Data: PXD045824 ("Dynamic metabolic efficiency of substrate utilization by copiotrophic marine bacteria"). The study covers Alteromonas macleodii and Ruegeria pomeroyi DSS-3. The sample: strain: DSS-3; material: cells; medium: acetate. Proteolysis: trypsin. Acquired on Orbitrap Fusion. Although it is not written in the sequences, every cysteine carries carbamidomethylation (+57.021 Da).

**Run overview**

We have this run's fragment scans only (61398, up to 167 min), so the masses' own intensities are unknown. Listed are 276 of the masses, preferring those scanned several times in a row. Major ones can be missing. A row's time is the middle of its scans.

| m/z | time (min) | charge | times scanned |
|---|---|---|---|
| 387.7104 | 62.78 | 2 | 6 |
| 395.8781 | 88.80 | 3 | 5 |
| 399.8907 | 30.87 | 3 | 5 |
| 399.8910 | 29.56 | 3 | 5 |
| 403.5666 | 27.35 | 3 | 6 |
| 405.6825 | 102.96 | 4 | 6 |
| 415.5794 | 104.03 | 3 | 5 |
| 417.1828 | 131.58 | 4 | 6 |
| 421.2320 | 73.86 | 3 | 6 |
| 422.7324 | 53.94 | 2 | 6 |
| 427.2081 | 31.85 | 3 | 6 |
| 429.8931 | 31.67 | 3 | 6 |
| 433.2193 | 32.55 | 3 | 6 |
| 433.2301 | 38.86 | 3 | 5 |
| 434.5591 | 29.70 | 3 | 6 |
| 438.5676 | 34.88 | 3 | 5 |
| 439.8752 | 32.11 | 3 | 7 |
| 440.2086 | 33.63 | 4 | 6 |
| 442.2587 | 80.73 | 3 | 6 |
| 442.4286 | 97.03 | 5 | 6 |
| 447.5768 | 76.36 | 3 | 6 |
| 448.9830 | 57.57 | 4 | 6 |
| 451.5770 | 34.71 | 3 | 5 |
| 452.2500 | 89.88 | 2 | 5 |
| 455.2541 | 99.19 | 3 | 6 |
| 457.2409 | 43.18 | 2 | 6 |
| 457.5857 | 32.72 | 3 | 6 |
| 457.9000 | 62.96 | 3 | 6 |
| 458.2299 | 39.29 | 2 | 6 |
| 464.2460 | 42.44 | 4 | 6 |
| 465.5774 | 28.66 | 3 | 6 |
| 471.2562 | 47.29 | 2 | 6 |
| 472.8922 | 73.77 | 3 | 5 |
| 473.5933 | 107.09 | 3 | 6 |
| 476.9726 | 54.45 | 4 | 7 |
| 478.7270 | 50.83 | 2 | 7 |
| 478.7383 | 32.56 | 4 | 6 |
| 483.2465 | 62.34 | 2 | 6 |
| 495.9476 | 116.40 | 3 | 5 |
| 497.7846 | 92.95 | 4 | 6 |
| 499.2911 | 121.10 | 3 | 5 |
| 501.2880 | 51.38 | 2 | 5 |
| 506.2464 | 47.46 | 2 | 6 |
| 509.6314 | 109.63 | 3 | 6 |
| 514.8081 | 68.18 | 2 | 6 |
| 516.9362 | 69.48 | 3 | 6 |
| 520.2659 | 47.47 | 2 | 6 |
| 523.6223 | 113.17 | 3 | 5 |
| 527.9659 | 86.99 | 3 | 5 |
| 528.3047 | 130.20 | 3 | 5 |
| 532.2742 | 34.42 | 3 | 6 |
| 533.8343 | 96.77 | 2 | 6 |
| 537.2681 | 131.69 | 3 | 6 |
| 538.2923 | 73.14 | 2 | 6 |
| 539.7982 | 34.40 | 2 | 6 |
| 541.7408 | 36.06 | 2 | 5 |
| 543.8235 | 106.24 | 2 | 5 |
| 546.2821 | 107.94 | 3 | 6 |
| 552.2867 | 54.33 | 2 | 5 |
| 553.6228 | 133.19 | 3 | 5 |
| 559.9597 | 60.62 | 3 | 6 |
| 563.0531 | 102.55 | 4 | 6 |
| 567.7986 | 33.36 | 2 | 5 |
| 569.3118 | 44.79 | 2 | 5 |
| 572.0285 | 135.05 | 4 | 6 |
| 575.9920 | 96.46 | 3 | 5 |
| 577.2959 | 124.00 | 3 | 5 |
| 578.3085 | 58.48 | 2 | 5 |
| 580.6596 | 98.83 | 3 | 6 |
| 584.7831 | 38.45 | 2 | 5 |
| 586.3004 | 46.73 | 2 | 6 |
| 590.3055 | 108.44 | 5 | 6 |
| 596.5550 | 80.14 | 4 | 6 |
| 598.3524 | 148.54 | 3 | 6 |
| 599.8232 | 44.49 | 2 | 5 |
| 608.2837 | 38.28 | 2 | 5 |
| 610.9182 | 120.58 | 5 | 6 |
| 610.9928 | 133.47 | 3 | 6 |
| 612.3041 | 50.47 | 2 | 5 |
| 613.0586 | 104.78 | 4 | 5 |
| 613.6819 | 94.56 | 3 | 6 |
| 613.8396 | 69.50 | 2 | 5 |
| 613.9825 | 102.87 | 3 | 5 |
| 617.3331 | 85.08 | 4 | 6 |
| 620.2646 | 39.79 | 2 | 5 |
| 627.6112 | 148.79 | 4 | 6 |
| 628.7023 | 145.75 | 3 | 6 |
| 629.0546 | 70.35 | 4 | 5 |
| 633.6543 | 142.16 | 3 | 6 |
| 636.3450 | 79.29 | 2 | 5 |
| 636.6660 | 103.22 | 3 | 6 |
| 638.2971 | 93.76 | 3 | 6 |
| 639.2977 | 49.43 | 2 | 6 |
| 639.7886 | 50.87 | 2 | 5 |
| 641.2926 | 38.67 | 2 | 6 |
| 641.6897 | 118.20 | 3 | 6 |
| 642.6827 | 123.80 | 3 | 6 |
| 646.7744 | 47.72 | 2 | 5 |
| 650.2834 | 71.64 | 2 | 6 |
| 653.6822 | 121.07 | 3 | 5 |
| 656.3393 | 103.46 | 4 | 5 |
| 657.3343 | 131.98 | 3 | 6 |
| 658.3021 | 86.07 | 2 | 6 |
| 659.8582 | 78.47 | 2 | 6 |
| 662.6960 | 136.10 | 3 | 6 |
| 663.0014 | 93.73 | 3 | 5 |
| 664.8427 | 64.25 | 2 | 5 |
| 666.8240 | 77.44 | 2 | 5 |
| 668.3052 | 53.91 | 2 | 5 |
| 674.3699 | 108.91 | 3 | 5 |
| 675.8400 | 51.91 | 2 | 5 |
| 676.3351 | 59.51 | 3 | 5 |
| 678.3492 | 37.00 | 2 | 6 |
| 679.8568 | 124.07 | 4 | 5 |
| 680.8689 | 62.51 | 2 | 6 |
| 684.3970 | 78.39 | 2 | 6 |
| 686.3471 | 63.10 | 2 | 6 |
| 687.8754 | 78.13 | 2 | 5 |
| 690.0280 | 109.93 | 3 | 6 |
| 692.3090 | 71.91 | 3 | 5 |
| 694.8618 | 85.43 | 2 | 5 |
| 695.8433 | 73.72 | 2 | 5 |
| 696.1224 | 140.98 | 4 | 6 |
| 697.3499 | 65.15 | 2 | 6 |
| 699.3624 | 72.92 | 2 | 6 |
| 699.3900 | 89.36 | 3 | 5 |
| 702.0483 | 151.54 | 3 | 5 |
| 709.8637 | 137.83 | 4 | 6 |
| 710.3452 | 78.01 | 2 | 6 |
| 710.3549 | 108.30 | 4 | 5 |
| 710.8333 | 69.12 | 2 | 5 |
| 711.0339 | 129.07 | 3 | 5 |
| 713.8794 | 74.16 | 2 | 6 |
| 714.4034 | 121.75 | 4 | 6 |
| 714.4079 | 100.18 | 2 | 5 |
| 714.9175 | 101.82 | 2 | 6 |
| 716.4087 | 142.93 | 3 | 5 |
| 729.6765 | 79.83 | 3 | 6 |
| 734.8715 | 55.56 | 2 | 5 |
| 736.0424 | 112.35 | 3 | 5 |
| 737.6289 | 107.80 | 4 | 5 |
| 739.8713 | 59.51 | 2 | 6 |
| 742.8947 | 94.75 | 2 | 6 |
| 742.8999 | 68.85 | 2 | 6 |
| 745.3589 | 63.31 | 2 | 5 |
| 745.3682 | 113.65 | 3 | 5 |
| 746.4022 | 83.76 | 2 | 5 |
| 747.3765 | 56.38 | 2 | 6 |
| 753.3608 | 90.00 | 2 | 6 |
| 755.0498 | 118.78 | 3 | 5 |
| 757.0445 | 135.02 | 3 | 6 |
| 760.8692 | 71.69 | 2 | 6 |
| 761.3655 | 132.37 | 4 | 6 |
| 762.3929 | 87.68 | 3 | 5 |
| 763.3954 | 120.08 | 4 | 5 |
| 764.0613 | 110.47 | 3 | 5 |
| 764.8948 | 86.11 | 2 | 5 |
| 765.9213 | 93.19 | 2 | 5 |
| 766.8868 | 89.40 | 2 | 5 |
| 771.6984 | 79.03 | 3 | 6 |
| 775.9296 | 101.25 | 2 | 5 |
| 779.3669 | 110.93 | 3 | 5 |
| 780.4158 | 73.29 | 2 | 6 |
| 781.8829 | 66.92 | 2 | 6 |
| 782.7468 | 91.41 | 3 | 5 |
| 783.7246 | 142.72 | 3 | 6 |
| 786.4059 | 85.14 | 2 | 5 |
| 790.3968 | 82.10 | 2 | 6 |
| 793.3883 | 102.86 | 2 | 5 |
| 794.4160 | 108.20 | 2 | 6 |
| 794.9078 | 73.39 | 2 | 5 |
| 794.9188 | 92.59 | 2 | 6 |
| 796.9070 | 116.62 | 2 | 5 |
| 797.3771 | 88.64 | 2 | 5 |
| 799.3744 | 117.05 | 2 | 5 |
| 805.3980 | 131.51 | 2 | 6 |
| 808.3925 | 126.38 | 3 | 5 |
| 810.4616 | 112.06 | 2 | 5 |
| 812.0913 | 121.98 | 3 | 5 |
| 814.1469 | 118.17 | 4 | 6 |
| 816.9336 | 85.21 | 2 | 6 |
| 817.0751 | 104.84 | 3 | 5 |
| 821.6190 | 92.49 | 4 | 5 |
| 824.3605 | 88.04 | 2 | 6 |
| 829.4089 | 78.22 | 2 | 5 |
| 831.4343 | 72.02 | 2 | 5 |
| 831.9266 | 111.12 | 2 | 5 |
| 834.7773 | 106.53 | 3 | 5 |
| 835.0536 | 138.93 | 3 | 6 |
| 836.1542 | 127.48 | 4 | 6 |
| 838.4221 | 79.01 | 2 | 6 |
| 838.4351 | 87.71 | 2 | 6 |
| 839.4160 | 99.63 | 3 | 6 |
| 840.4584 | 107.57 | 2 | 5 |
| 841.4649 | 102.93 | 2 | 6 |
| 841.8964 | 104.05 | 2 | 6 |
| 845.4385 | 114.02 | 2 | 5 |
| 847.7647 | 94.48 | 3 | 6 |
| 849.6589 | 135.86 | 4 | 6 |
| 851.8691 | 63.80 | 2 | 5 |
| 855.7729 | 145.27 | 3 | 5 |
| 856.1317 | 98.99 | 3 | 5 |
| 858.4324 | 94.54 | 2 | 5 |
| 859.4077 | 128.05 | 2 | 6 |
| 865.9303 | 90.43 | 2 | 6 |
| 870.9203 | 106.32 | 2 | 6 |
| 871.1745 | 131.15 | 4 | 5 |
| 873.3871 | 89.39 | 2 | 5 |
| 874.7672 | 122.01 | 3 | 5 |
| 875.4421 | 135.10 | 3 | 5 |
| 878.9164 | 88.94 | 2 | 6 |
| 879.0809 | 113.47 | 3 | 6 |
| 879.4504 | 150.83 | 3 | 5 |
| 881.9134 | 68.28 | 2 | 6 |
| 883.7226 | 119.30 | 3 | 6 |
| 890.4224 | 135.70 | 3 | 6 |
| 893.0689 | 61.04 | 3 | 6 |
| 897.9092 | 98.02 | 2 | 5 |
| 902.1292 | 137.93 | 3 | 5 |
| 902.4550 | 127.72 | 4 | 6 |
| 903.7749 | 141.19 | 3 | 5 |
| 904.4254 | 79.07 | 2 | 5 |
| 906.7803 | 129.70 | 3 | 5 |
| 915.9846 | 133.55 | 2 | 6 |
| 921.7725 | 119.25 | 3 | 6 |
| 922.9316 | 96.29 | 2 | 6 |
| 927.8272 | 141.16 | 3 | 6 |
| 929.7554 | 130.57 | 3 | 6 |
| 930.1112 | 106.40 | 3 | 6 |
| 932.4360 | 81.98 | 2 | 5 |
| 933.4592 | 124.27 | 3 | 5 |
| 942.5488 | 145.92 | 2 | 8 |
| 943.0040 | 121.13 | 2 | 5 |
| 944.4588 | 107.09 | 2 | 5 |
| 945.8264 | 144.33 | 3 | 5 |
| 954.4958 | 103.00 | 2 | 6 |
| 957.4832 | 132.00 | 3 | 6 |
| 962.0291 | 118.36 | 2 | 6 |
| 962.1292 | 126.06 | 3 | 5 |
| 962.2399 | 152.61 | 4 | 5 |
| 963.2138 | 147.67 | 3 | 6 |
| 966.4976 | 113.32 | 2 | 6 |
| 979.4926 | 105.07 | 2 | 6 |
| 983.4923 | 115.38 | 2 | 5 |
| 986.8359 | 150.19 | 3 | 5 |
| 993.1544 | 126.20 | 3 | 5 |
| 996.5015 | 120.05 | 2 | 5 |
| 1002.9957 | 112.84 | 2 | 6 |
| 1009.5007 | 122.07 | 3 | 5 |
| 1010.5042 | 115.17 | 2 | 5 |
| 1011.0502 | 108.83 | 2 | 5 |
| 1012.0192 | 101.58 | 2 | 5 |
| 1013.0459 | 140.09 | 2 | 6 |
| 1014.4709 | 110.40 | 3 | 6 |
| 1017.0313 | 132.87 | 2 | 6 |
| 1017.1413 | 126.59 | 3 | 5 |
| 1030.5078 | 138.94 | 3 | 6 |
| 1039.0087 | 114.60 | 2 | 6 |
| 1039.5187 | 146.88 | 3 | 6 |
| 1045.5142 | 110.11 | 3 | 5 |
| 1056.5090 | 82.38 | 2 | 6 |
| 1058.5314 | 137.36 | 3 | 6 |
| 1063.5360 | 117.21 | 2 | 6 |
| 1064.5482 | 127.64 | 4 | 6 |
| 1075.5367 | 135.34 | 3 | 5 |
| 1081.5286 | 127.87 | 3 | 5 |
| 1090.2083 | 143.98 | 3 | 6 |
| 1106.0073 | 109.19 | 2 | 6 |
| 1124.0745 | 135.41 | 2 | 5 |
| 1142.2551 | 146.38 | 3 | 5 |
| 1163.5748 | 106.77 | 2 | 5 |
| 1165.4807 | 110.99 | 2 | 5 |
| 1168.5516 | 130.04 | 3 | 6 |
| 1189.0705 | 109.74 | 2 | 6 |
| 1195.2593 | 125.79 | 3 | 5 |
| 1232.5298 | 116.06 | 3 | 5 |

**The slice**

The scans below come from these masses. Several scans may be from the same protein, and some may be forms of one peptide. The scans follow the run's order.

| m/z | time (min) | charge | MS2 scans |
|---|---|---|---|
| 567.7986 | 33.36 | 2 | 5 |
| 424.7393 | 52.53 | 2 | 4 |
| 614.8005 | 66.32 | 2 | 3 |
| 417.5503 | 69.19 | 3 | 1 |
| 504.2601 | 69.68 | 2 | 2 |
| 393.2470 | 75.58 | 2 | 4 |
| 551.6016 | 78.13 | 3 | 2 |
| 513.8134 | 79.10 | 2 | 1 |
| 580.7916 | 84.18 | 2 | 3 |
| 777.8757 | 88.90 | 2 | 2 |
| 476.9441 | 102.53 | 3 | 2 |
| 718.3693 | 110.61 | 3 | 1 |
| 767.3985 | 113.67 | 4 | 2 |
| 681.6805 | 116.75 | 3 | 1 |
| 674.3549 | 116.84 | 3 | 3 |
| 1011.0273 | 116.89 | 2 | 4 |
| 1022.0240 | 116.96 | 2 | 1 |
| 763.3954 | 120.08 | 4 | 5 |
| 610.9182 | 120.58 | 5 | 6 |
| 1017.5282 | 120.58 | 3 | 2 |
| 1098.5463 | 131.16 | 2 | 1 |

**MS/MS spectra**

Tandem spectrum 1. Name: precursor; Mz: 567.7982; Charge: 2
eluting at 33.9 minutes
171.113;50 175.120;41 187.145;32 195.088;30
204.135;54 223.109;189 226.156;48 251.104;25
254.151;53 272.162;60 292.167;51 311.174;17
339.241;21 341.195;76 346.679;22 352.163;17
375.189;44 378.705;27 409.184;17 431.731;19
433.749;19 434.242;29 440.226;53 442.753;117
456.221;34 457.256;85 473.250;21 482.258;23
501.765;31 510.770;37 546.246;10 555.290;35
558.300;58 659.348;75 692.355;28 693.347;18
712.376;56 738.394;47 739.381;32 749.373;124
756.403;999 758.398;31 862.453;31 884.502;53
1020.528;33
Proposed peptides:
* SYKPTTPGQR: confident
From: Large ribosomal subunit protein uL2 (rplB, Q5LW59)
Fragment annotation: 175.120 [y1] | 457.256 [y4] | 558.300 [y5] | 659.348 [y6] | 756.403 [y7] | 378.705 [y7²⁺] | 884.502 [y8] | 442.753 [y8²⁺] | 251.104 [b2] | 440.226 [y4-NH3] | 738.394 [y7-H2O] | 739.381 [y7-NH3] | 433.749 [y8-H2O²⁺] | 434.242 [y8-NH3²⁺] | 223.109 [a2] | 226.156 [internal KP] | 292.167 [internal YK]

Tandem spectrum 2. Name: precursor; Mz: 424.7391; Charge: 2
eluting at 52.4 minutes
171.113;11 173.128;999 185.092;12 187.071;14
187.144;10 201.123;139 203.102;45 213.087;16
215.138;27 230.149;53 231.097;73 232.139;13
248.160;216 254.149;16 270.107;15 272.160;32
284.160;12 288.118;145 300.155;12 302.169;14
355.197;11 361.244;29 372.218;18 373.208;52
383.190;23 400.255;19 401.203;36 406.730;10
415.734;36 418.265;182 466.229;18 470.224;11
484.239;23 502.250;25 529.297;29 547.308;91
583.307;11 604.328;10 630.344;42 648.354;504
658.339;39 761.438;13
Proposed peptides:
* SLTEGLTK: confident
From: Large ribosomal subunit protein uL2 (rplB, Q5LW59)
Fragment annotation: 248.160 [y2] | 361.244 [y3] | 418.265 [y4] | 547.308 [y5] | 648.354 [y6] | 761.438 [y7] | 201.123 [b2] | 302.169 [b3] | 230.149 [y2-H2O] | 400.255 [y4-H2O] | 529.297 [y5-H2O] | 630.344 [y6-H2O] | 372.218 [y7-H2O²⁺] | 284.160 [b3-H2O] | 470.224 [b5-H2O] | 583.307 [b6-H2O] | 173.128 [a2] | 415.734 [precursor-H2O²⁺] | 171.113 [internal GL] | 187.071 [internal EG] | 187.144 [internal LT-CO] | 203.102 [internal TE-CO] | 213.087 [internal TE-H2O] | 215.138 [internal LT] | 231.097 [internal TE] | 254.149 [internal GLT-H2O] | 270.107 [internal TEG-H2O] | 272.160 [internal GLT] | 288.118 [internal TEG] | 300.155 [internal EGL] | 401.203 [internal LTEG]

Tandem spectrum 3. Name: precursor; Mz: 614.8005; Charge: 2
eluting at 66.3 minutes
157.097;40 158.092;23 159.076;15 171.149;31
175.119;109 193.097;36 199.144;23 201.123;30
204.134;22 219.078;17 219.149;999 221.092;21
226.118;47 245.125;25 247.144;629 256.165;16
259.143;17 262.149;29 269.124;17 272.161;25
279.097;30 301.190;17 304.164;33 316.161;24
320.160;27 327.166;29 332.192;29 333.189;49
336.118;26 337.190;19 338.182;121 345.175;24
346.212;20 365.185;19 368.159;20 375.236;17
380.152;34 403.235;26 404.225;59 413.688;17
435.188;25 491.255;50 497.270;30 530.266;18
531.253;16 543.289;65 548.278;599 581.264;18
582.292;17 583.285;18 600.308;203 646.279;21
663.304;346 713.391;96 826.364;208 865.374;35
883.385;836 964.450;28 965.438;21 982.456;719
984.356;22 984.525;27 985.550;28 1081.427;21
Proposed peptides:
* FVVGYDGSAASR: confident
From: Universal stress protein family protein (SPO2371, Q5LQW2)
Fragment annotation: 175.119 [y1] | 262.149 [y2] | 333.189 [y3] | 404.225 [y4] | 491.255 [y5] | 548.278 [y6] | 663.304 [y7] | 826.364 [y8] | 413.688 [y8²⁺] | 883.385 [y9] | 982.456 [y10] | 247.144 [b2] | 346.212 [b3] | 403.235 [b4] | 158.092 [y1-NH3] | 245.125 [y2-NH3] | 316.161 [y3-NH3] | 530.266 [y6-H2O] | 531.253 [y6-NH3] | 646.279 [y7-NH3] | 865.374 [y9-H2O] | 964.450 [y10-H2O] | 965.438 [y10-NH3] | 219.149 [a2] | 375.236 [a4] | 157.097 [internal VG] | 159.076 [internal SA] | 171.149 [internal VV-CO] | 193.097 [internal GY-CO] | 199.144 [internal VV] | 221.092 [internal GY] | 256.165 [internal VVG] | 279.097 [internal YD] | 320.160 [internal VGY] | 336.118 [internal GYD] | 435.188 [internal VGYD]

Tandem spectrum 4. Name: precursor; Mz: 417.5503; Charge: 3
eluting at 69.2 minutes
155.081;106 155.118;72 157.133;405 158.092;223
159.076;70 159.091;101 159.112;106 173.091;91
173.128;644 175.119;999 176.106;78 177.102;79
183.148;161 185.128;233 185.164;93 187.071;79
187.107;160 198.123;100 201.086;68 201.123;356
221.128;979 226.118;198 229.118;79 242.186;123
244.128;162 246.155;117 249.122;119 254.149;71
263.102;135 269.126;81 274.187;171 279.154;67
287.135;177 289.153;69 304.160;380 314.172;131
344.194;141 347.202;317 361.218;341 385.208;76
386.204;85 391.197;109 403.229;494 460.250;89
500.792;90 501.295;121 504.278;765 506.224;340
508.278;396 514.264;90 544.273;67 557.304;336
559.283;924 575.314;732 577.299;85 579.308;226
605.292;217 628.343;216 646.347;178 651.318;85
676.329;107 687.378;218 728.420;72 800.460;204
Proposed peptides:
* N[Deamidated]KFDVAATVER: probable
From: Large ribosomal subunit protein uL2 (rplB, Q5LW59)
Fragment annotation: 175.119 [y1] | 304.160 [y2] | 403.229 [y3] | 504.278 [y4] | 575.314 [y5] | 646.347 [y6] | 244.128 [b2] | 391.197 [b3] | 506.224 [b4] | 605.292 [b5] | 676.329 [b6] | 158.092 [y1-NH3] | 287.135 [y2-NH3] | 386.204 [y3-NH3] | 557.304 [y5-H2O] | 279.154 [y5-H2O²⁺] | 628.343 [y6-H2O] | 226.118 [b2-H2O] | 577.299 [a5] | 155.081 [internal AT-H2O] | 173.091 [internal AT] | 173.128 [internal TV-CO] | 201.123 [internal TV] | 229.118 [internal VE] | 263.102 [internal FD]

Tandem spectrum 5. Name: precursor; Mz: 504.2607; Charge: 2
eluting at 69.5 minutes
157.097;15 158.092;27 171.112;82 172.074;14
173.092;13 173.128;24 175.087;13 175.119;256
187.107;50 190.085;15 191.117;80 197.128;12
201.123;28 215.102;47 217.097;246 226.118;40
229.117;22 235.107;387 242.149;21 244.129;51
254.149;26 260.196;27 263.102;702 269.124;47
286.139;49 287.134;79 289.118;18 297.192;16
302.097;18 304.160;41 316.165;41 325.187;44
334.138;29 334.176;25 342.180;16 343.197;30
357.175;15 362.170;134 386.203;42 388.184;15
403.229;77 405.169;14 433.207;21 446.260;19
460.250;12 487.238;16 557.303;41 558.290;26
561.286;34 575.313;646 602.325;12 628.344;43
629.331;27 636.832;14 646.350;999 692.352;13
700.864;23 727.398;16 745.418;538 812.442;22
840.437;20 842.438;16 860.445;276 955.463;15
Relative to scan 4, this peptide measures about 243.12 Da lighter. The peaks in common include that scan's y1, y2, y3, y5 and y6. Moved by the same mass: that scan's b4 to 263.102 (b2 here), b5 to 362.170 (b3 here), b6 to 433.207 (b4 here).
Proposed peptides:
* FDVAATVER: confident
From: Large ribosomal subunit protein uL2 (rplB, Q5LW59)
Fragment annotation: 175.119 [y1] | 304.160 [y2] | 403.229 [y3] | 575.313 [y5] | 646.350 [y6] | 745.418 [y7] | 860.445 [y8] | 263.102 [b2] | 362.170 [b3] | 433.207 [b4] | 158.092 [y1-NH3] | 287.134 [y2-NH3] | 386.203 [y3-NH3] | 244.129 [y4-NH3²⁺] | 557.303 [y5-H2O] | 558.290 [y5-NH3] | 628.344 [y6-H2O] | 842.438 [y8-H2O] | 235.107 [a2] | 334.176 [a3] | 171.112 [internal VA] | 173.092 [internal AT] | 173.128 [internal TV-CO] | 187.107 [internal DV-CO] | 201.123 [internal TV] | 215.102 [internal DV] | 229.117 [internal VE] | 242.149 [internal VAA] | 286.139 [internal DVA] | 343.197 [internal VAAT] | 357.175 [internal DVAA]

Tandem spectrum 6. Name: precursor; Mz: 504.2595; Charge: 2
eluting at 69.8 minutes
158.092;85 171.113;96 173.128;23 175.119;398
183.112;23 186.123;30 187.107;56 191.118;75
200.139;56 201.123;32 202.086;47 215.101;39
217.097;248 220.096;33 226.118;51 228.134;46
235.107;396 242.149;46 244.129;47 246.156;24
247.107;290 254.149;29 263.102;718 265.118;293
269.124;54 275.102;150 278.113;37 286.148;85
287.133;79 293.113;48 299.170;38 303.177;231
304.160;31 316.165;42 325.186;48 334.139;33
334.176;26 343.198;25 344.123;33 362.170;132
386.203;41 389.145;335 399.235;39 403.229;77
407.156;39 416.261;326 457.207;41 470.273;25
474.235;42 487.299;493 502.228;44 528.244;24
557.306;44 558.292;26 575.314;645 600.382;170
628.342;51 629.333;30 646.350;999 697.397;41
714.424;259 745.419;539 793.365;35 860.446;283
The same precursor as scan 5 and at about the same time. The peaks in common include that scan's b3, y1, y2, y3, y5, y6, y7 and y8.
Proposed peptides:
* FDVAATVER: confident
From: Large ribosomal subunit protein uL2 (rplB, Q5LW59)
Fragment annotation: 175.119 [y1] | 304.160 [y2] | 403.229 [y3] | 575.314 [y5] | 646.350 [y6] | 745.419 [y7] | 860.446 [y8] | 263.102 [b2] | 362.170 [b3] | 158.092 [y1-NH3] | 286.148 [y2-H2O] | 287.133 [y2-NH3] | 386.203 [y3-NH3] | 244.129 [y4-NH3²⁺] | 557.306 [y5-H2O] | 558.292 [y5-NH3] | 628.342 [y6-H2O] | 235.107 [a2] | 334.176 [a3] | 171.113 [internal VA] | 173.128 [internal TV-CO] | 183.112 [internal TV-H2O] | 187.107 [internal DV-CO] | 201.123 [internal TV] | 215.101 [internal DV] | 242.149 [internal VAA] | 343.198 [internal VAAT]
Likely interfering peptide: EYNLALGAR/2 at m/z 503.77, with 246.156 [y2] | 293.113 [b2] | 303.177 [y3] | 407.156 [b3] | 416.261 [y4] | 487.299 [y5] | 600.382 [y6] | 714.424 [y7]

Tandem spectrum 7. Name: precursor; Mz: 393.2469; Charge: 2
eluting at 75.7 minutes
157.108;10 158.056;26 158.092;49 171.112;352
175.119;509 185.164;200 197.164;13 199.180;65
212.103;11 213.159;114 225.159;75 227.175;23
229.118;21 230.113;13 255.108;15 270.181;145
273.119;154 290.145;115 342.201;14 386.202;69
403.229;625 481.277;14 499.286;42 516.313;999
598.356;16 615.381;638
Proposed peptides:
* GLVLIDR: confident
From: Large ribosomal subunit protein uL2 (rplB, Q5LW59)
Fragment annotation: 175.119 [y1] | 290.145 [y2] | 403.229 [y3] | 516.313 [y4] | 615.381 [y5] | 171.112 [b2] | 270.181 [b3] | 157.108 [y1-H2O] | 158.092 [y1-NH3] | 273.119 [y2-NH3] | 386.202 [y3-NH3] | 499.286 [y4-NH3] | 598.356 [y5-NH3] | 185.164 [internal LV-CO] | 199.180 [internal LI-CO] | 213.159 [internal LV] | 227.175 [internal LI] | 229.118 [internal ID] | 342.201 [internal LID]

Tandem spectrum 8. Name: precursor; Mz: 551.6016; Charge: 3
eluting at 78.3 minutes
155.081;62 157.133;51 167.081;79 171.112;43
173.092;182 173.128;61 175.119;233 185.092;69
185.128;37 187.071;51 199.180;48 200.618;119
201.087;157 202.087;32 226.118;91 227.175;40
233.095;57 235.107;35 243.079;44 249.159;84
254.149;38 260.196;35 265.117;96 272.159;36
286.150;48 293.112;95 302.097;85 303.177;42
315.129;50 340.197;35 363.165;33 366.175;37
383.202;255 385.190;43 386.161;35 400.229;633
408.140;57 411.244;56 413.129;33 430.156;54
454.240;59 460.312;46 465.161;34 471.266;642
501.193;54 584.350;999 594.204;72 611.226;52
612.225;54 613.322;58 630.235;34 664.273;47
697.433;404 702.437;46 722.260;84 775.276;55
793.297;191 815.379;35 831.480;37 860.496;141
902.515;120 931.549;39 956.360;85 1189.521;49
Proposed peptides:
* YEDGEQAYILAPQR: confident
From: Large ribosomal subunit protein uL2 (rplB, Q5LW59)
Fragment annotation: 175.119 [y1] | 303.177 [y2] | 400.229 [y3] | 200.618 [y3²⁺] | 471.266 [y4] | 584.350 [y5] | 697.433 [y6] | 860.496 [y7] | 293.112 [b2] | 408.140 [b3] | 465.161 [b4] | 594.204 [b5] | 722.260 [b6] | 793.297 [b7] | 956.360 [b8] | 286.150 [y2-NH3] | 383.202 [y3-NH3] | 454.240 [y4-NH3] | 265.117 [a2] | 157.133 [internal LA-CO] | 185.128 [internal LA] | 187.071 [internal GE] | 199.180 [internal IL-CO] | 226.118 [internal PQ] | 227.175 [internal IL] | 235.107 [internal AY] | 302.097 [internal EDG] | 315.129 [internal GEQ] | 363.165 [internal QAY] | 430.156 [internal DGEQ]

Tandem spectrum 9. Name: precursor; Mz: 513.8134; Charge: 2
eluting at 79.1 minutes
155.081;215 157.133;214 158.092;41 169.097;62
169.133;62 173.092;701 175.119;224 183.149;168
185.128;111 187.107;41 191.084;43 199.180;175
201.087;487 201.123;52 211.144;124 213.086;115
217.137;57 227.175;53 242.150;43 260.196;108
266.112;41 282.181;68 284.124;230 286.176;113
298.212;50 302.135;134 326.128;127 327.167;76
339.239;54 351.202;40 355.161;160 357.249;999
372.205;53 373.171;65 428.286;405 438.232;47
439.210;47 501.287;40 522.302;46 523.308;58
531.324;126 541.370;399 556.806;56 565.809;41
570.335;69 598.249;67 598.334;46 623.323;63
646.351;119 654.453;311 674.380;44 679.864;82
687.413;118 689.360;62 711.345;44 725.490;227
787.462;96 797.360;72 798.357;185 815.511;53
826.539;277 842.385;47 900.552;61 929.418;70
Proposed peptides:
* AETAILAPLK: confident
From: Universal stress protein family protein (SPO2371, Q5LQW2)
Fragment annotation: 260.196 [y2] | 357.249 [y3] | 428.286 [y4] | 541.370 [y5] | 654.453 [y6] | 725.490 [y7] | 826.539 [y8] | 201.087 [b2] | 302.135 [b3] | 373.171 [b4] | 339.239 [y3-H2O] | 284.124 [b3-H2O] | 355.161 [b4-H2O] | 173.092 [a2] | 157.133 [internal AI-CO] | 169.097 [internal AP] | 183.149 [internal PL-CO] | 185.128 [internal AI] | 199.180 [internal IL-CO] | 211.144 [internal PL] | 227.175 [internal IL] | 282.181 [internal LAP] | 286.176 [internal TAI] | 298.212 [internal AIL]

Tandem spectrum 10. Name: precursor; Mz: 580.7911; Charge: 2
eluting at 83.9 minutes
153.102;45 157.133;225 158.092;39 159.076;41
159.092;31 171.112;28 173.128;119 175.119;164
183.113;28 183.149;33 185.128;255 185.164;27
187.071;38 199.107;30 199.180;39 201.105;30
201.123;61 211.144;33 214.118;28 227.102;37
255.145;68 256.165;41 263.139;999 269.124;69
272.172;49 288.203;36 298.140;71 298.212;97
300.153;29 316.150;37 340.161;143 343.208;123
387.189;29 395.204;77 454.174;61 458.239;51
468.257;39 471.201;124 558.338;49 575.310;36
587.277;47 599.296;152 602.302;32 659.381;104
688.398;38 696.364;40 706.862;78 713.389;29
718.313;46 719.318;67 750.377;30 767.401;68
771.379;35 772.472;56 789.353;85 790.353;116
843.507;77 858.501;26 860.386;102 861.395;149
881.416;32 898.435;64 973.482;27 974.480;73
Proposed peptides:
* ADIKPGNAMPF: confident
From: Large ribosomal subunit protein uL2 (rplB, Q5LW59)
Fragment annotation: 263.139 [y2] | 187.071 [b2] | 300.153 [b3] | 696.364 [b7] | 767.401 [b8] | 898.435 [b9] | 750.377 [b8-NH3] | 881.416 [b9-NH3] | 159.076 [a2] | 269.124 [internal PGN] | 340.161 [internal PGNA] | 471.201 [internal PGNAM]

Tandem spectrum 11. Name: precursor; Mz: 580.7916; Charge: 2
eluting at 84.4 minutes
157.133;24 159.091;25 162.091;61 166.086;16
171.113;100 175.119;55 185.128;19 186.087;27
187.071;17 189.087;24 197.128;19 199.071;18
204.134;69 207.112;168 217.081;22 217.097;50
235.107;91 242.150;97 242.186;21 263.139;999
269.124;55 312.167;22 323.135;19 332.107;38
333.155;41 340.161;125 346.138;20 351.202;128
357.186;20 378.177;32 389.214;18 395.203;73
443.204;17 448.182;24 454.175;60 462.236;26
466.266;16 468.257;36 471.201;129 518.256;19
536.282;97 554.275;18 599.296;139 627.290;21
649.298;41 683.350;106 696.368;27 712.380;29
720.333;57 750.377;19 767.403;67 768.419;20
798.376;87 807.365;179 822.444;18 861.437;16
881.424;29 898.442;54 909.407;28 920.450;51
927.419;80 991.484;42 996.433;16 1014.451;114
The same precursor as scan 10. The peaks in common include that scan's b2, b7, b8, b9 and y2.
Proposed peptides:
* ADIKPGNAMPF: confident
From: Large ribosomal subunit protein uL2 (rplB, Q5LW59)
Fragment annotation: 166.086 [y1] | 263.139 [y2] | 187.071 [b2] | 696.368 [b7] | 767.403 [b8] | 898.442 [b9] | 750.377 [b8-NH3] | 881.424 [b9-NH3] | 269.124 [internal PGN] | 340.161 [internal PGNA] | 471.201 [internal PGNAM]

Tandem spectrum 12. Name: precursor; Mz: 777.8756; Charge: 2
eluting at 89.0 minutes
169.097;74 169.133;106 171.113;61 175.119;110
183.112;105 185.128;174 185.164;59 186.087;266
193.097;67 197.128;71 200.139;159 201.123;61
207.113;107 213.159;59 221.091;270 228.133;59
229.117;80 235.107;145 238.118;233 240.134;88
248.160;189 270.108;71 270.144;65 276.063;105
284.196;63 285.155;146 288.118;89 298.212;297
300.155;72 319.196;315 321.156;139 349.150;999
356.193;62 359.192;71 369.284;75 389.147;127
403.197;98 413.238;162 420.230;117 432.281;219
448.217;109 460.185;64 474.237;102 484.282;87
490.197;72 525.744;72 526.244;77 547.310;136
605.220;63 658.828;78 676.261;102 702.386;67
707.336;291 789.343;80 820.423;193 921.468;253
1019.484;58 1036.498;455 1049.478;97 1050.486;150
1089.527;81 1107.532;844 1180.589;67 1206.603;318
Proposed peptides:
* YGQVADTLCDIATK: confident
From: Universal stress protein family protein (SPO2371, Q5LQW2)
Fragment annotation: 248.160 [y2] | 319.196 [y3] | 432.281 [y4] | 547.310 [y5] | 707.336 [y6] | 820.423 [y7] | 921.468 [y8] | 1036.498 [y9] | 1107.532 [y10] | 1206.603 [y11] | 221.091 [b2] | 349.150 [b3] | 448.217 [b4] | 1089.527 [y10-H2O] | 658.828 [y12-H2O²⁺] | 193.097 [a2] | 321.156 [a3] | 171.113 [internal VA] | 185.128 [internal IA] | 186.087 [internal GQ] | 200.139 [internal QV-CO] | 201.123 [internal DI-CO] | 228.133 [internal QV] | 229.117 [internal DI] | 270.108 [internal ADT-H2O] | 276.063 [internal CD] | 285.155 [internal GQV] | 288.118 [internal ADT] | 300.155 [internal DIA] | 356.193 [internal GQVA] | 389.147 [internal LCD] | 460.185 [internal CDIA] | 490.197 [internal DTLC]

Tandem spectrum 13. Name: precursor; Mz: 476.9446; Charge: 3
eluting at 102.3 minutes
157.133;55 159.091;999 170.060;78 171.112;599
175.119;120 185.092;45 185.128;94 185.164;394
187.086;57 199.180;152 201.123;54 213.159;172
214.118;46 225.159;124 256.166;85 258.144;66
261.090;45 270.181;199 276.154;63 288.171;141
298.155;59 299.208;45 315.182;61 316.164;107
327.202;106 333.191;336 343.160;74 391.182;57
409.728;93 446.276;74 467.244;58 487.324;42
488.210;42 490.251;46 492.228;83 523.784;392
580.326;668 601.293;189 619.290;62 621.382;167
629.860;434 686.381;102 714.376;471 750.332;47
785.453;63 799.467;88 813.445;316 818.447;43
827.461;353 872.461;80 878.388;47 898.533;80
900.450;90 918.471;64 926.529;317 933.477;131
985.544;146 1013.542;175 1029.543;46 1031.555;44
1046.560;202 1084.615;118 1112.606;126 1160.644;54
Compared with scan 7, this peptide measures about 643.33 Da heavier. The peaks in common include scan 7's b2 and b3. Moved by the same mass: that scan's y1 to 818.447 (y6 here), y2 to 933.477 (y7 here), y3 to 1046.560 (y8 here).
Proposed peptides:
* GLVLIDRSELWK: confident
From: Large ribosomal subunit protein uL2 (rplB, Q5LW59)
Fragment annotation: 333.191 [y2] | 446.276 [y3] | 818.447 [y6] | 409.728 [y6²⁺] | 933.477 [y7] | 467.244 [y7²⁺] | 1046.560 [y8] | 523.784 [y8²⁺] | 580.326 [y9²⁺] | 629.860 [y10²⁺] | 171.112 [b2] | 270.181 [b3] | 315.182 [y2-H2O] | 316.164 [y2-NH3] | 1029.543 [y8-NH3] | 185.164 [internal LV-CO] | 213.159 [internal LV] | 488.210 [internal DRSE] | 159.091 [immonium W]
Likely interfering peptide: IAAAILGAMEVDEK/3 at m/z 477.59, with 185.128 [b2] | 256.166 [b3] | 276.154 [y2] | 327.202 [b4] | 391.182 [y3] | 490.251 [y4] | 619.290 [y5] | 750.332 [y6] | 878.388 [y8]

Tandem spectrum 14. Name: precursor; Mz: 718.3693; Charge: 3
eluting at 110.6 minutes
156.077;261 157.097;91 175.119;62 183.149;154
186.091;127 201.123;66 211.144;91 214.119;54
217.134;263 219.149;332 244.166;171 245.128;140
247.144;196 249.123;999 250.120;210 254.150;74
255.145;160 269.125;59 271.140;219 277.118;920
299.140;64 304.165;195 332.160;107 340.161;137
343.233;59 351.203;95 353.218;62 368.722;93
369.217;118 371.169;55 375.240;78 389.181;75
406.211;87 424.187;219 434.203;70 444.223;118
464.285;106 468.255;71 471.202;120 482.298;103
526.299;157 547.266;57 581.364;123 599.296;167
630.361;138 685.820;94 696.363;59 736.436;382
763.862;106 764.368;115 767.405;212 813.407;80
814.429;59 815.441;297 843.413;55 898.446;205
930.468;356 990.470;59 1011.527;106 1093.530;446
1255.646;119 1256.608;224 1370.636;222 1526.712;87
Relative to scan 11, the neutral mass is about 992.52 Da heavier. Shared peaks include scan 11's b7, b8 and b9. Shifted by that mass: that scan's y2 to 1255.646 (y12 here).
Proposed peptides:
* ADIKPGNAMPFSGMPIGTIVH: probable
From: Large ribosomal subunit protein uL2 (rplB, Q5LW59)
Fragment annotation: 156.077 [y1] | 255.145 [y2] | 526.299 [y5] | 736.436 [y7] | 368.722 [y7²⁺] | 1011.527 [y10] | 1255.646 [y12] | 696.363 [b7] | 767.405 [b8] | 898.446 [b9] | 254.150 [b5-H2O²⁺]

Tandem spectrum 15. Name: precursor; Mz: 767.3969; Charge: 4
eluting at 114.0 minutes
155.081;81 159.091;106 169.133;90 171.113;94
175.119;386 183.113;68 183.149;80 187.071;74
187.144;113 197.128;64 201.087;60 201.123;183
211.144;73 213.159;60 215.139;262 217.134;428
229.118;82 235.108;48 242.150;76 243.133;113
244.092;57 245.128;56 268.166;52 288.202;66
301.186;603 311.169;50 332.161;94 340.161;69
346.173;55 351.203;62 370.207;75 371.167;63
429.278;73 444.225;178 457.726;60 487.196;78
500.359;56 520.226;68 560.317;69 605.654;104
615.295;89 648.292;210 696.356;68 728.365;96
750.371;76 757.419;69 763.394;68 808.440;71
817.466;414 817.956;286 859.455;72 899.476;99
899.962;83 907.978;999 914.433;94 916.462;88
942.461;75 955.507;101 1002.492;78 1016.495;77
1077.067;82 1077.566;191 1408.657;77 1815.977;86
Proposed peptides:
* ADIKPGNAM[Oxidation]PFSGMPIGTIVHNIEMKPGK: probable
From: Large ribosomal subunit protein uL2 (rplB, Q5LW59)
Fragment annotation: 301.186 [y3] | 429.278 [y4] | 560.317 [y5] | 817.466 [y15²⁺] | 1077.067 [y20²⁺] | 187.071 [b2] | 696.356 [b7] | 914.433 [b9] | 457.726 [b9²⁺] | 899.476 [y8-NH3] | 808.440 [y15-H2O²⁺] | 750.371 [b8-NH3] | 268.166 [internal PIG] | 332.161 [internal PFS] | 340.161 [internal PGNA] | 487.196 [internal PGNAM[Oxidation]] | 1077.566 [y20²⁺ M+1]

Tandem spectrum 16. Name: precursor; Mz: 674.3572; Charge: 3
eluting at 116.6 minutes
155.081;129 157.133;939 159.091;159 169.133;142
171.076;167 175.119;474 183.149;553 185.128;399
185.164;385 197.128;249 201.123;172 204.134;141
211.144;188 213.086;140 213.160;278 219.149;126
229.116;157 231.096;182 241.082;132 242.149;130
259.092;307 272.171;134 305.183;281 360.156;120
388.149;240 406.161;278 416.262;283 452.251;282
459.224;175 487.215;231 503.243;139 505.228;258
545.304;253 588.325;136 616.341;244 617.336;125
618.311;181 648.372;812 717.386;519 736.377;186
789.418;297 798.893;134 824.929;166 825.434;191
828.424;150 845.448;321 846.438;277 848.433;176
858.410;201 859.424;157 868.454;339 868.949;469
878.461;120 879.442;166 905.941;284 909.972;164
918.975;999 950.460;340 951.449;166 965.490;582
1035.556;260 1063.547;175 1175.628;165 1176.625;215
Proposed peptides:
* EEFVIVEPISTEPVFTGK: probable
From: Lipoprotein, putative (SPO1096, Q5LUF8)
Fragment annotation: 204.134 [y2] | 305.183 [y3] | 452.251 [y4] | 648.372 [y6] | 878.461 [y8] | 965.490 [y9] | 1175.628 [y11] | 588.325 [y11²⁺] | 259.092 [b2] | 406.161 [b3] | 505.228 [b4] | 618.311 [b5] | 717.386 [b6] | 846.438 [b7] | 241.082 [b2-H2O] | 388.149 [b3-H2O] | 487.215 [b4-H2O] | 828.424 [b7-H2O] | 231.096 [a2] | 1176.625 [y11 M+1]

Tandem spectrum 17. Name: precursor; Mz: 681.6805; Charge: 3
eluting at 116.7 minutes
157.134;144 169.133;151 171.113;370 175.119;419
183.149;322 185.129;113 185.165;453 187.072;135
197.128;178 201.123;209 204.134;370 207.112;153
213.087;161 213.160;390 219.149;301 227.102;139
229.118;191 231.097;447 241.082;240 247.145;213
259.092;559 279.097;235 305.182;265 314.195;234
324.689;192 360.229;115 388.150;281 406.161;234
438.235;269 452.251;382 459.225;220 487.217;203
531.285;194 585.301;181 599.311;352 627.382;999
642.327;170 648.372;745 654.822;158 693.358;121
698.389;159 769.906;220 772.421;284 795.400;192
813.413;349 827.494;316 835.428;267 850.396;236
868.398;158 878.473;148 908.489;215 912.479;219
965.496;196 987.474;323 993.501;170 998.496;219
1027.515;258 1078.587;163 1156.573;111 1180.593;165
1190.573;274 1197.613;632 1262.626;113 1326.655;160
Proposed peptides: unknown

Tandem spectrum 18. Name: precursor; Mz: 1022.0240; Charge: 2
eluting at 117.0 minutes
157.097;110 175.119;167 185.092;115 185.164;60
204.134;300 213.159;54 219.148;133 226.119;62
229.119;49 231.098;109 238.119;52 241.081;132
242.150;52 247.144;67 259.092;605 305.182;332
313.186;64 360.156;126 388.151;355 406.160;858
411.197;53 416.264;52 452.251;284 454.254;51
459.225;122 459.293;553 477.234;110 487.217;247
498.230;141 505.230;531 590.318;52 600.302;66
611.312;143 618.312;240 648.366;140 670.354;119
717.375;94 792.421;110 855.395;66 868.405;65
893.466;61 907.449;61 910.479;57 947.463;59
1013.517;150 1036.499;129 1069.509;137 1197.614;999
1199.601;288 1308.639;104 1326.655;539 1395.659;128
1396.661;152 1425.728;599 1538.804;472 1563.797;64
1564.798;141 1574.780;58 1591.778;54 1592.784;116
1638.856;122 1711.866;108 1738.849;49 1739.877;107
Relative to scan 16, this peptide measures about 21.98 Da heavier. The peaks in common include that scan's b3, b4, b5, b6, y2, y3, y4 and y6. Shifted by that mass: scan 16's y11 to 1197.614.
Proposed peptides:
* EEFVIVEPISTEPVFTGK with a sodium ion in place of a proton (+21.982 Da) (unlocalised): probable
From: Lipoprotein, putative (SPO1096, Q5LUF8)
Fragment annotation: 204.134 [y2] | 305.182 [y3] | 452.251 [y4] | 648.366 [y6] | 1197.614 [y11] | 1326.655 [y12] | 1425.728 [y13] | 1538.804 [y14] | 259.092 [b2] | 406.160 [b3] | 505.230 [b4] | 618.312 [b5] | 717.375 [b6] | 1395.659 [b12] | 1591.778 [b14] | 1738.849 [b15] | 1308.639 [y12-H2O] | 241.081 [b2-H2O] | 388.151 [b3-H2O] | 487.217 [b4-H2O] | 600.302 [b5-H2O] | 231.098 [a2] | 477.234 [a4] | 590.318 [a5] | 1563.797 [a14] | 1013.517 [precursor-NH3²⁺] | 185.164 [internal VI-CO] | 213.159 [internal VI] | 219.148 [internal FV-CO] | 229.119 [internal VE] | 247.144 [internal FV] | 459.293 [internal FVIV] | 1396.661 [b12 M+1]

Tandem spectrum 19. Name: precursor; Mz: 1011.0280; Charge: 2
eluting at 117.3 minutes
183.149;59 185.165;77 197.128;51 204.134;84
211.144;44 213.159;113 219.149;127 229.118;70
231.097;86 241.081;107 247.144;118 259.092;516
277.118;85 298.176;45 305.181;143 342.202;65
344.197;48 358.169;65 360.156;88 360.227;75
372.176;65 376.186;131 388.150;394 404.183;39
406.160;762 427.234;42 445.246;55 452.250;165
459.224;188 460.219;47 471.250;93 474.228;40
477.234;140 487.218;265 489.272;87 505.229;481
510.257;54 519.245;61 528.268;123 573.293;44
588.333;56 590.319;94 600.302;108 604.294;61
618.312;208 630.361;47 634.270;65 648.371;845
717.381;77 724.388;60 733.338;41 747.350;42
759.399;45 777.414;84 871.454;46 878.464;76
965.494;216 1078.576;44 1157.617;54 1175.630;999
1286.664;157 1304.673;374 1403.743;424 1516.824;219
The same neutral mass as scan 16, in a different charge state. Recurring here: scan 16's b6, y2, y3, y4, y6, y8, y9 and y11.
Proposed peptides:
* EEFVIVEPISTEPVFTGK: confident
From: Lipoprotein, putative (SPO1096, Q5LUF8)
Fragment annotation: 204.134 [y2] | 305.181 [y3] | 452.250 [y4] | 648.371 [y6] | 777.414 [y7] | 878.464 [y8] | 965.494 [y9] | 1078.576 [y10] | 1175.630 [y11] | 1304.673 [y12] | 1403.743 [y13] | 1516.824 [y14] | 259.092 [b2] | 406.160 [b3] | 505.229 [b4] | 618.312 [b5] | 717.381 [b6] | 630.361 [y6-H2O] | 759.399 [y7-H2O] | 1157.617 [y11-H2O] | 1286.664 [y12-H2O] | 241.081 [b2-H2O] | 388.150 [b3-H2O] | 487.218 [b4-H2O] | 600.302 [b5-H2O] | 231.097 [a2] | 477.234 [a4] | 590.319 [a5] | 183.149 [internal PI-CO] | 185.165 [internal VI-CO] | 197.128 [internal PV] | 211.144 [internal PI] | 213.159 [internal VI] | 219.149 [internal FV-CO] | 229.118 [internal VE] | 247.144 [internal FV] | 277.118 [internal EF] | 298.176 [internal PIS] | 342.202 [internal IVE] | 344.197 [internal PVF] | 360.227 [internal FVI] | 376.186 [internal EFV] | 445.246 [internal PVFT] | 489.272 [internal EFVI] | 528.268 [internal PISTE]

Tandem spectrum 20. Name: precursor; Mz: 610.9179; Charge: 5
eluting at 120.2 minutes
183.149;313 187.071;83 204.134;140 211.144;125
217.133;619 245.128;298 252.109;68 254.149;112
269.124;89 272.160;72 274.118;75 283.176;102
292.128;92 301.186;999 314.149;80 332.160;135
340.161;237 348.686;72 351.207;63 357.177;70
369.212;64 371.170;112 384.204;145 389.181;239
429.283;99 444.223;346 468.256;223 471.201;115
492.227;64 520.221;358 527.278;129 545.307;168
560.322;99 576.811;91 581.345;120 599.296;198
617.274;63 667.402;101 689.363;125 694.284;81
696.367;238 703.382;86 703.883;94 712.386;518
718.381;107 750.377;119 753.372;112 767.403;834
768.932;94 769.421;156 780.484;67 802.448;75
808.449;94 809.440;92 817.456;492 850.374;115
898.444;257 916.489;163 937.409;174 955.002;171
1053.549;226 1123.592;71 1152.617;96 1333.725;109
Relative to scan 15, the neutral mass is about 16.01 Da lighter. The peaks in common include scan 15's b2, b7, y3, y4, y5 and y15²⁺. Shifted by that mass: that scan's b9 to 898.444.
Proposed peptides:
* ADIKPGNAMPFSGMPIGTIVHNIEMKPGK: confident
From: Large ribosomal subunit protein uL2 (rplB, Q5LW59)
Fragment annotation: 204.134 [y2] | 301.186 [y3] | 429.283 [y4] | 560.322 [y5] | 689.363 [y6] | 802.448 [y7] | 916.489 [y8] | 1053.549 [y9] | 527.278 [y9²⁺] | 1152.617 [y10] | 576.811 [y10²⁺] | 712.386 [y13²⁺] | 768.932 [y14²⁺] | 817.456 [y15²⁺] | 545.307 [y15³⁺] | 955.002 [y18²⁺] | 718.381 [y20³⁺] | 187.071 [b2] | 696.367 [b7] | 348.686 [b7²⁺] | 767.403 [b8] | 384.204 [b8²⁺] | 898.444 [b9] | 750.377 [b22³⁺] | 283.176 [y3-H2O] | 703.382 [y13-H2O²⁺] | 808.449 [y15-H2O²⁺] | 254.149 [b5-H2O²⁺] | 272.160 [a3] | 183.149 [internal PI-CO] | 211.144 [internal PI] | 217.133 [internal PF-CO] | 245.128 [internal PF] | 252.109 [internal HN] | 269.124 [internal PGN] | 274.118 [internal FSG-H2O] | 292.128 [internal FSG] | 314.149 [internal PFS-H2O] | 332.160 [internal PFS] | 340.161 [internal PGNA] | 357.177 [internal NIE] | 369.212 [internal PIGT] | 389.181 [internal PFSG] | 471.201 [internal PGNAM] | 520.221 [internal PFSGM] | 617.274 [internal PFSGMP] | 703.883 [y13-H2O²⁺ M+1]

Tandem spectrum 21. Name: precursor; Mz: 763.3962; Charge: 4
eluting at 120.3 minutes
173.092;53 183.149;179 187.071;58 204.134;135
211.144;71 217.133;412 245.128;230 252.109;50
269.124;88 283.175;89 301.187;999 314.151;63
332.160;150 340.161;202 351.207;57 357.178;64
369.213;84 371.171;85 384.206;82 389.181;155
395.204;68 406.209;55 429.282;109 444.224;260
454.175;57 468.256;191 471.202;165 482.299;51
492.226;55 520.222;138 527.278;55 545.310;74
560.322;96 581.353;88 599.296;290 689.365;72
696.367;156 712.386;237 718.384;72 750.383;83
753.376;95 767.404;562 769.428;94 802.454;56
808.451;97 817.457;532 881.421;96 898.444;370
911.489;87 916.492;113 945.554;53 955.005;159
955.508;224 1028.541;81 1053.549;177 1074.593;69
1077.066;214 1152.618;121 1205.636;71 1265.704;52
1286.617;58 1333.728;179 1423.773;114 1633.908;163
Same neutral mass as scan 20, at another charge and at about the same time. Recurring here: that scan's y9, y9²⁺, y10, y13²⁺, y15²⁺, y15³⁺, y18²⁺ and y20³⁺.
Proposed peptides:
* ADIKPGNAMPFSGMPIGTIVHNIEMKPGK: confident
From: Large ribosomal subunit protein uL2 (rplB, Q5LW59)
Fragment annotation: 204.134 [y2] | 301.187 [y3] | 429.282 [y4] | 560.322 [y5] | 689.365 [y6] | 802.454 [y7] | 916.492 [y8] | 1053.549 [y9] | 527.278 [y9²⁺] | 1152.618 [y10] | 1265.704 [y11] | 1423.773 [y13] | 712.386 [y13²⁺] | 1633.908 [y15] | 817.457 [y15²⁺] | 545.310 [y15³⁺] | 911.489 [y17²⁺] | 955.005 [y18²⁺] | 1028.541 [y19²⁺] | 1077.066 [y20²⁺] | 718.384 [y20³⁺] | 955.508 [y27³⁺] | 187.071 [b2] | 696.367 [b7] | 767.404 [b8] | 384.206 [b8²⁺] | 898.444 [b9] | 1286.617 [b13] | 750.383 [b22³⁺] | 283.175 [y3-H2O] | 808.451 [y15-H2O²⁺] | 881.421 [b9-NH3] | 183.149 [internal PI-CO] | 211.144 [internal PI] | 217.133 [internal PF-CO] | 245.128 [internal PF] | 252.109 [internal HN] | 269.124 [internal PGN] | 314.151 [internal PFS-H2O] | 332.160 [internal PFS] | 340.161 [internal PGNA] | 357.178 [internal NIE] | 369.213 [internal PIGT] | 389.181 [internal PFSG] | 471.202 [internal PGNAM] | 482.299 [internal PIGTI] | 520.222 [internal PFSGM]

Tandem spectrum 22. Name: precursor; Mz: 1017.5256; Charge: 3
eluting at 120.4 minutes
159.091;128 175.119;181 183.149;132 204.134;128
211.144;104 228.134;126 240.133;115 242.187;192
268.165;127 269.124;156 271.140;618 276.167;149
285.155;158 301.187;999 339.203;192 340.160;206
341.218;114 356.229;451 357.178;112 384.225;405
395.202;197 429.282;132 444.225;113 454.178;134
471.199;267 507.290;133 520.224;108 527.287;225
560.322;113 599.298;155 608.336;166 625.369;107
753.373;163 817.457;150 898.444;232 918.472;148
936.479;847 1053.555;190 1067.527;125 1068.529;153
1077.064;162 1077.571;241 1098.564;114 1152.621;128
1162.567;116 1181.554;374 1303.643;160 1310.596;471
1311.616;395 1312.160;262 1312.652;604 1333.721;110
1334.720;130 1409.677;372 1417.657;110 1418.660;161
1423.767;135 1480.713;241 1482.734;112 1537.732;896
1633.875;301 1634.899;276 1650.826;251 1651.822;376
Same neutral mass as scan 21, in a different charge state and at about the same time. Recurring here: that scan's y3, y4, y5, y9, y10, y13, y15²⁺ and y20²⁺.
Proposed peptides:
* ADIKPGNAMPFSGMPIGTIVHNIEMKPGK: probable
From: Large ribosomal subunit protein uL2 (rplB, Q5LW59)
Fragment annotation: 204.134 [y2] | 301.187 [y3] | 429.282 [y4] | 560.322 [y5] | 1053.555 [y9] | 1152.621 [y10] | 1423.767 [y13] | 817.457 [y15²⁺] | 1077.064 [y20²⁺] | 1312.160 [y25²⁺] | 898.444 [b9] | 1417.657 [b14] | 1303.643 [y25-NH3²⁺] | 507.290 [b5-H2O] | 268.165 [internal PIG] | 269.124 [internal PGN] | 340.160 [internal PGNA] | 357.178 [internal NIE] | 471.199 [internal PGNAM] | 520.224 [internal PFSGM] | 1077.571 [y20²⁺ M+1] | 1312.652 [y25²⁺ M+1] | 1418.660 [b14 M+1]

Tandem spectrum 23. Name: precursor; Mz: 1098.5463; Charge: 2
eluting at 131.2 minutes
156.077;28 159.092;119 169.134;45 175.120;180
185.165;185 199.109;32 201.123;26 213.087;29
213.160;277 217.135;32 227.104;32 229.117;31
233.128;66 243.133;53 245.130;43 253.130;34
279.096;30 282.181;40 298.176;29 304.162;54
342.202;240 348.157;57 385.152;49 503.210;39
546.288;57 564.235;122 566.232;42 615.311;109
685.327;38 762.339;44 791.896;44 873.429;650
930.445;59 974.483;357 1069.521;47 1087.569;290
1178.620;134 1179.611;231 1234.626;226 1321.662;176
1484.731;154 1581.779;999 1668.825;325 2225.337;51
Proposed peptides:
* VLEWSPYSFLTPTEIEER: confident
From: Universal stress protein family protein (SPO2371, Q5LQW2)
Fragment annotation: 175.120 [y1] | 304.162 [y2] | 546.288 [y4] | 873.429 [y7] | 974.483 [y8] | 1087.569 [y9] | 1234.626 [y10] | 1321.662 [y11] | 1484.731 [y12] | 1581.779 [y13] | 1668.825 [y14] | 213.160 [b2] | 342.202 [b3] | 615.311 [b5] | 185.165 [a2] | 199.109 [internal TP] | 243.133 [internal LE] | 348.157 [internal SPY] | 159.092 [immonium W]

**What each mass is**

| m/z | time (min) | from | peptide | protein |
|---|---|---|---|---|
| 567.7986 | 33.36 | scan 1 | SYKPTTPGQR | rplB |
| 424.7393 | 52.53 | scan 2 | SLTEGLTK | rplB |
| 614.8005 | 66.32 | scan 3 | FVVGYDGSAASR | Universal stress protein family protein (Q5LQW2) |
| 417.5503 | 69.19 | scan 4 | N[Deamidated]KFDVAATVER | rplB |
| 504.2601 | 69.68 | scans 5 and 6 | FDVAATVER | rplB |
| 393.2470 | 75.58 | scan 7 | GLVLIDR | rplB |
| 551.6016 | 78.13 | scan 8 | YEDGEQAYILAPQR | rplB |
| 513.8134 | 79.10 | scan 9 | AETAILAPLK | Universal stress protein family protein (Q5LQW2) |
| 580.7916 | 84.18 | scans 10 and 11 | ADIKPGNAMPF | rplB |
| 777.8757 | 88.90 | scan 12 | YGQVADTLCDIATK | Universal stress protein family protein (Q5LQW2) |
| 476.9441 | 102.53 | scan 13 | GLVLIDRSELWK | rplB |
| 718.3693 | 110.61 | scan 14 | ADIKPGNAMPFSGMPIGTIVH | rplB |
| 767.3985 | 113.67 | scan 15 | ADIKPGNAM[Oxidation]PFSGMPIGTIVHNIEMKPGK | rplB |
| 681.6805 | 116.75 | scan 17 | unassigned | - |
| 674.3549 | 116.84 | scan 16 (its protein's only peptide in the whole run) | EEFVIVEPISTEPVFTGK | Lipoprotein, putative (Q5LUF8) (rests on one peptide) |
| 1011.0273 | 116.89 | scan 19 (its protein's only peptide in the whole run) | EEFVIVEPISTEPVFTGK | Lipoprotein, putative (Q5LUF8) (rests on one peptide) |
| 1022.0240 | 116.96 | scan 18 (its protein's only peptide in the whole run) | EEFVIVEPISTEPVFTGK + a sodium ion in place of a proton (+21.982 Da) (site open) | Lipoprotein, putative (Q5LUF8) (rests on one peptide) |
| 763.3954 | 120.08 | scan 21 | ADIKPGNAMPFSGMPIGTIVHNIEMKPGK | rplB |
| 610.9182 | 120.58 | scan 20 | ADIKPGNAMPFSGMPIGTIVHNIEMKPGK | rplB |
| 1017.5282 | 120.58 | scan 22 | ADIKPGNAMPFSGMPIGTIVHNIEMKPGK | rplB |
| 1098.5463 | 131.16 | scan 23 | VLEWSPYSFLTPTEIEER | Universal stress protein family protein (Q5LQW2) |

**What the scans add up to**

- Scans 1, 2, 4, 5, 6, 7, 8, 10, 11, 13, 14, 15, 20, 21 and 22: 10 peptides of Large ribosomal subunit protein uL2 (rplB, Q5LW59). These scans cover residues 5-26, 32-39, 70-80, 96-109 and 122-150 of its 280 residues.
- Scans 3, 9, 12 and 23: 4 peptides of Universal stress protein family protein (SPO2371, Q5LQW2). These scans cover residues 5-16, 38-55, 66-75 and 91-104 of its 144 residues.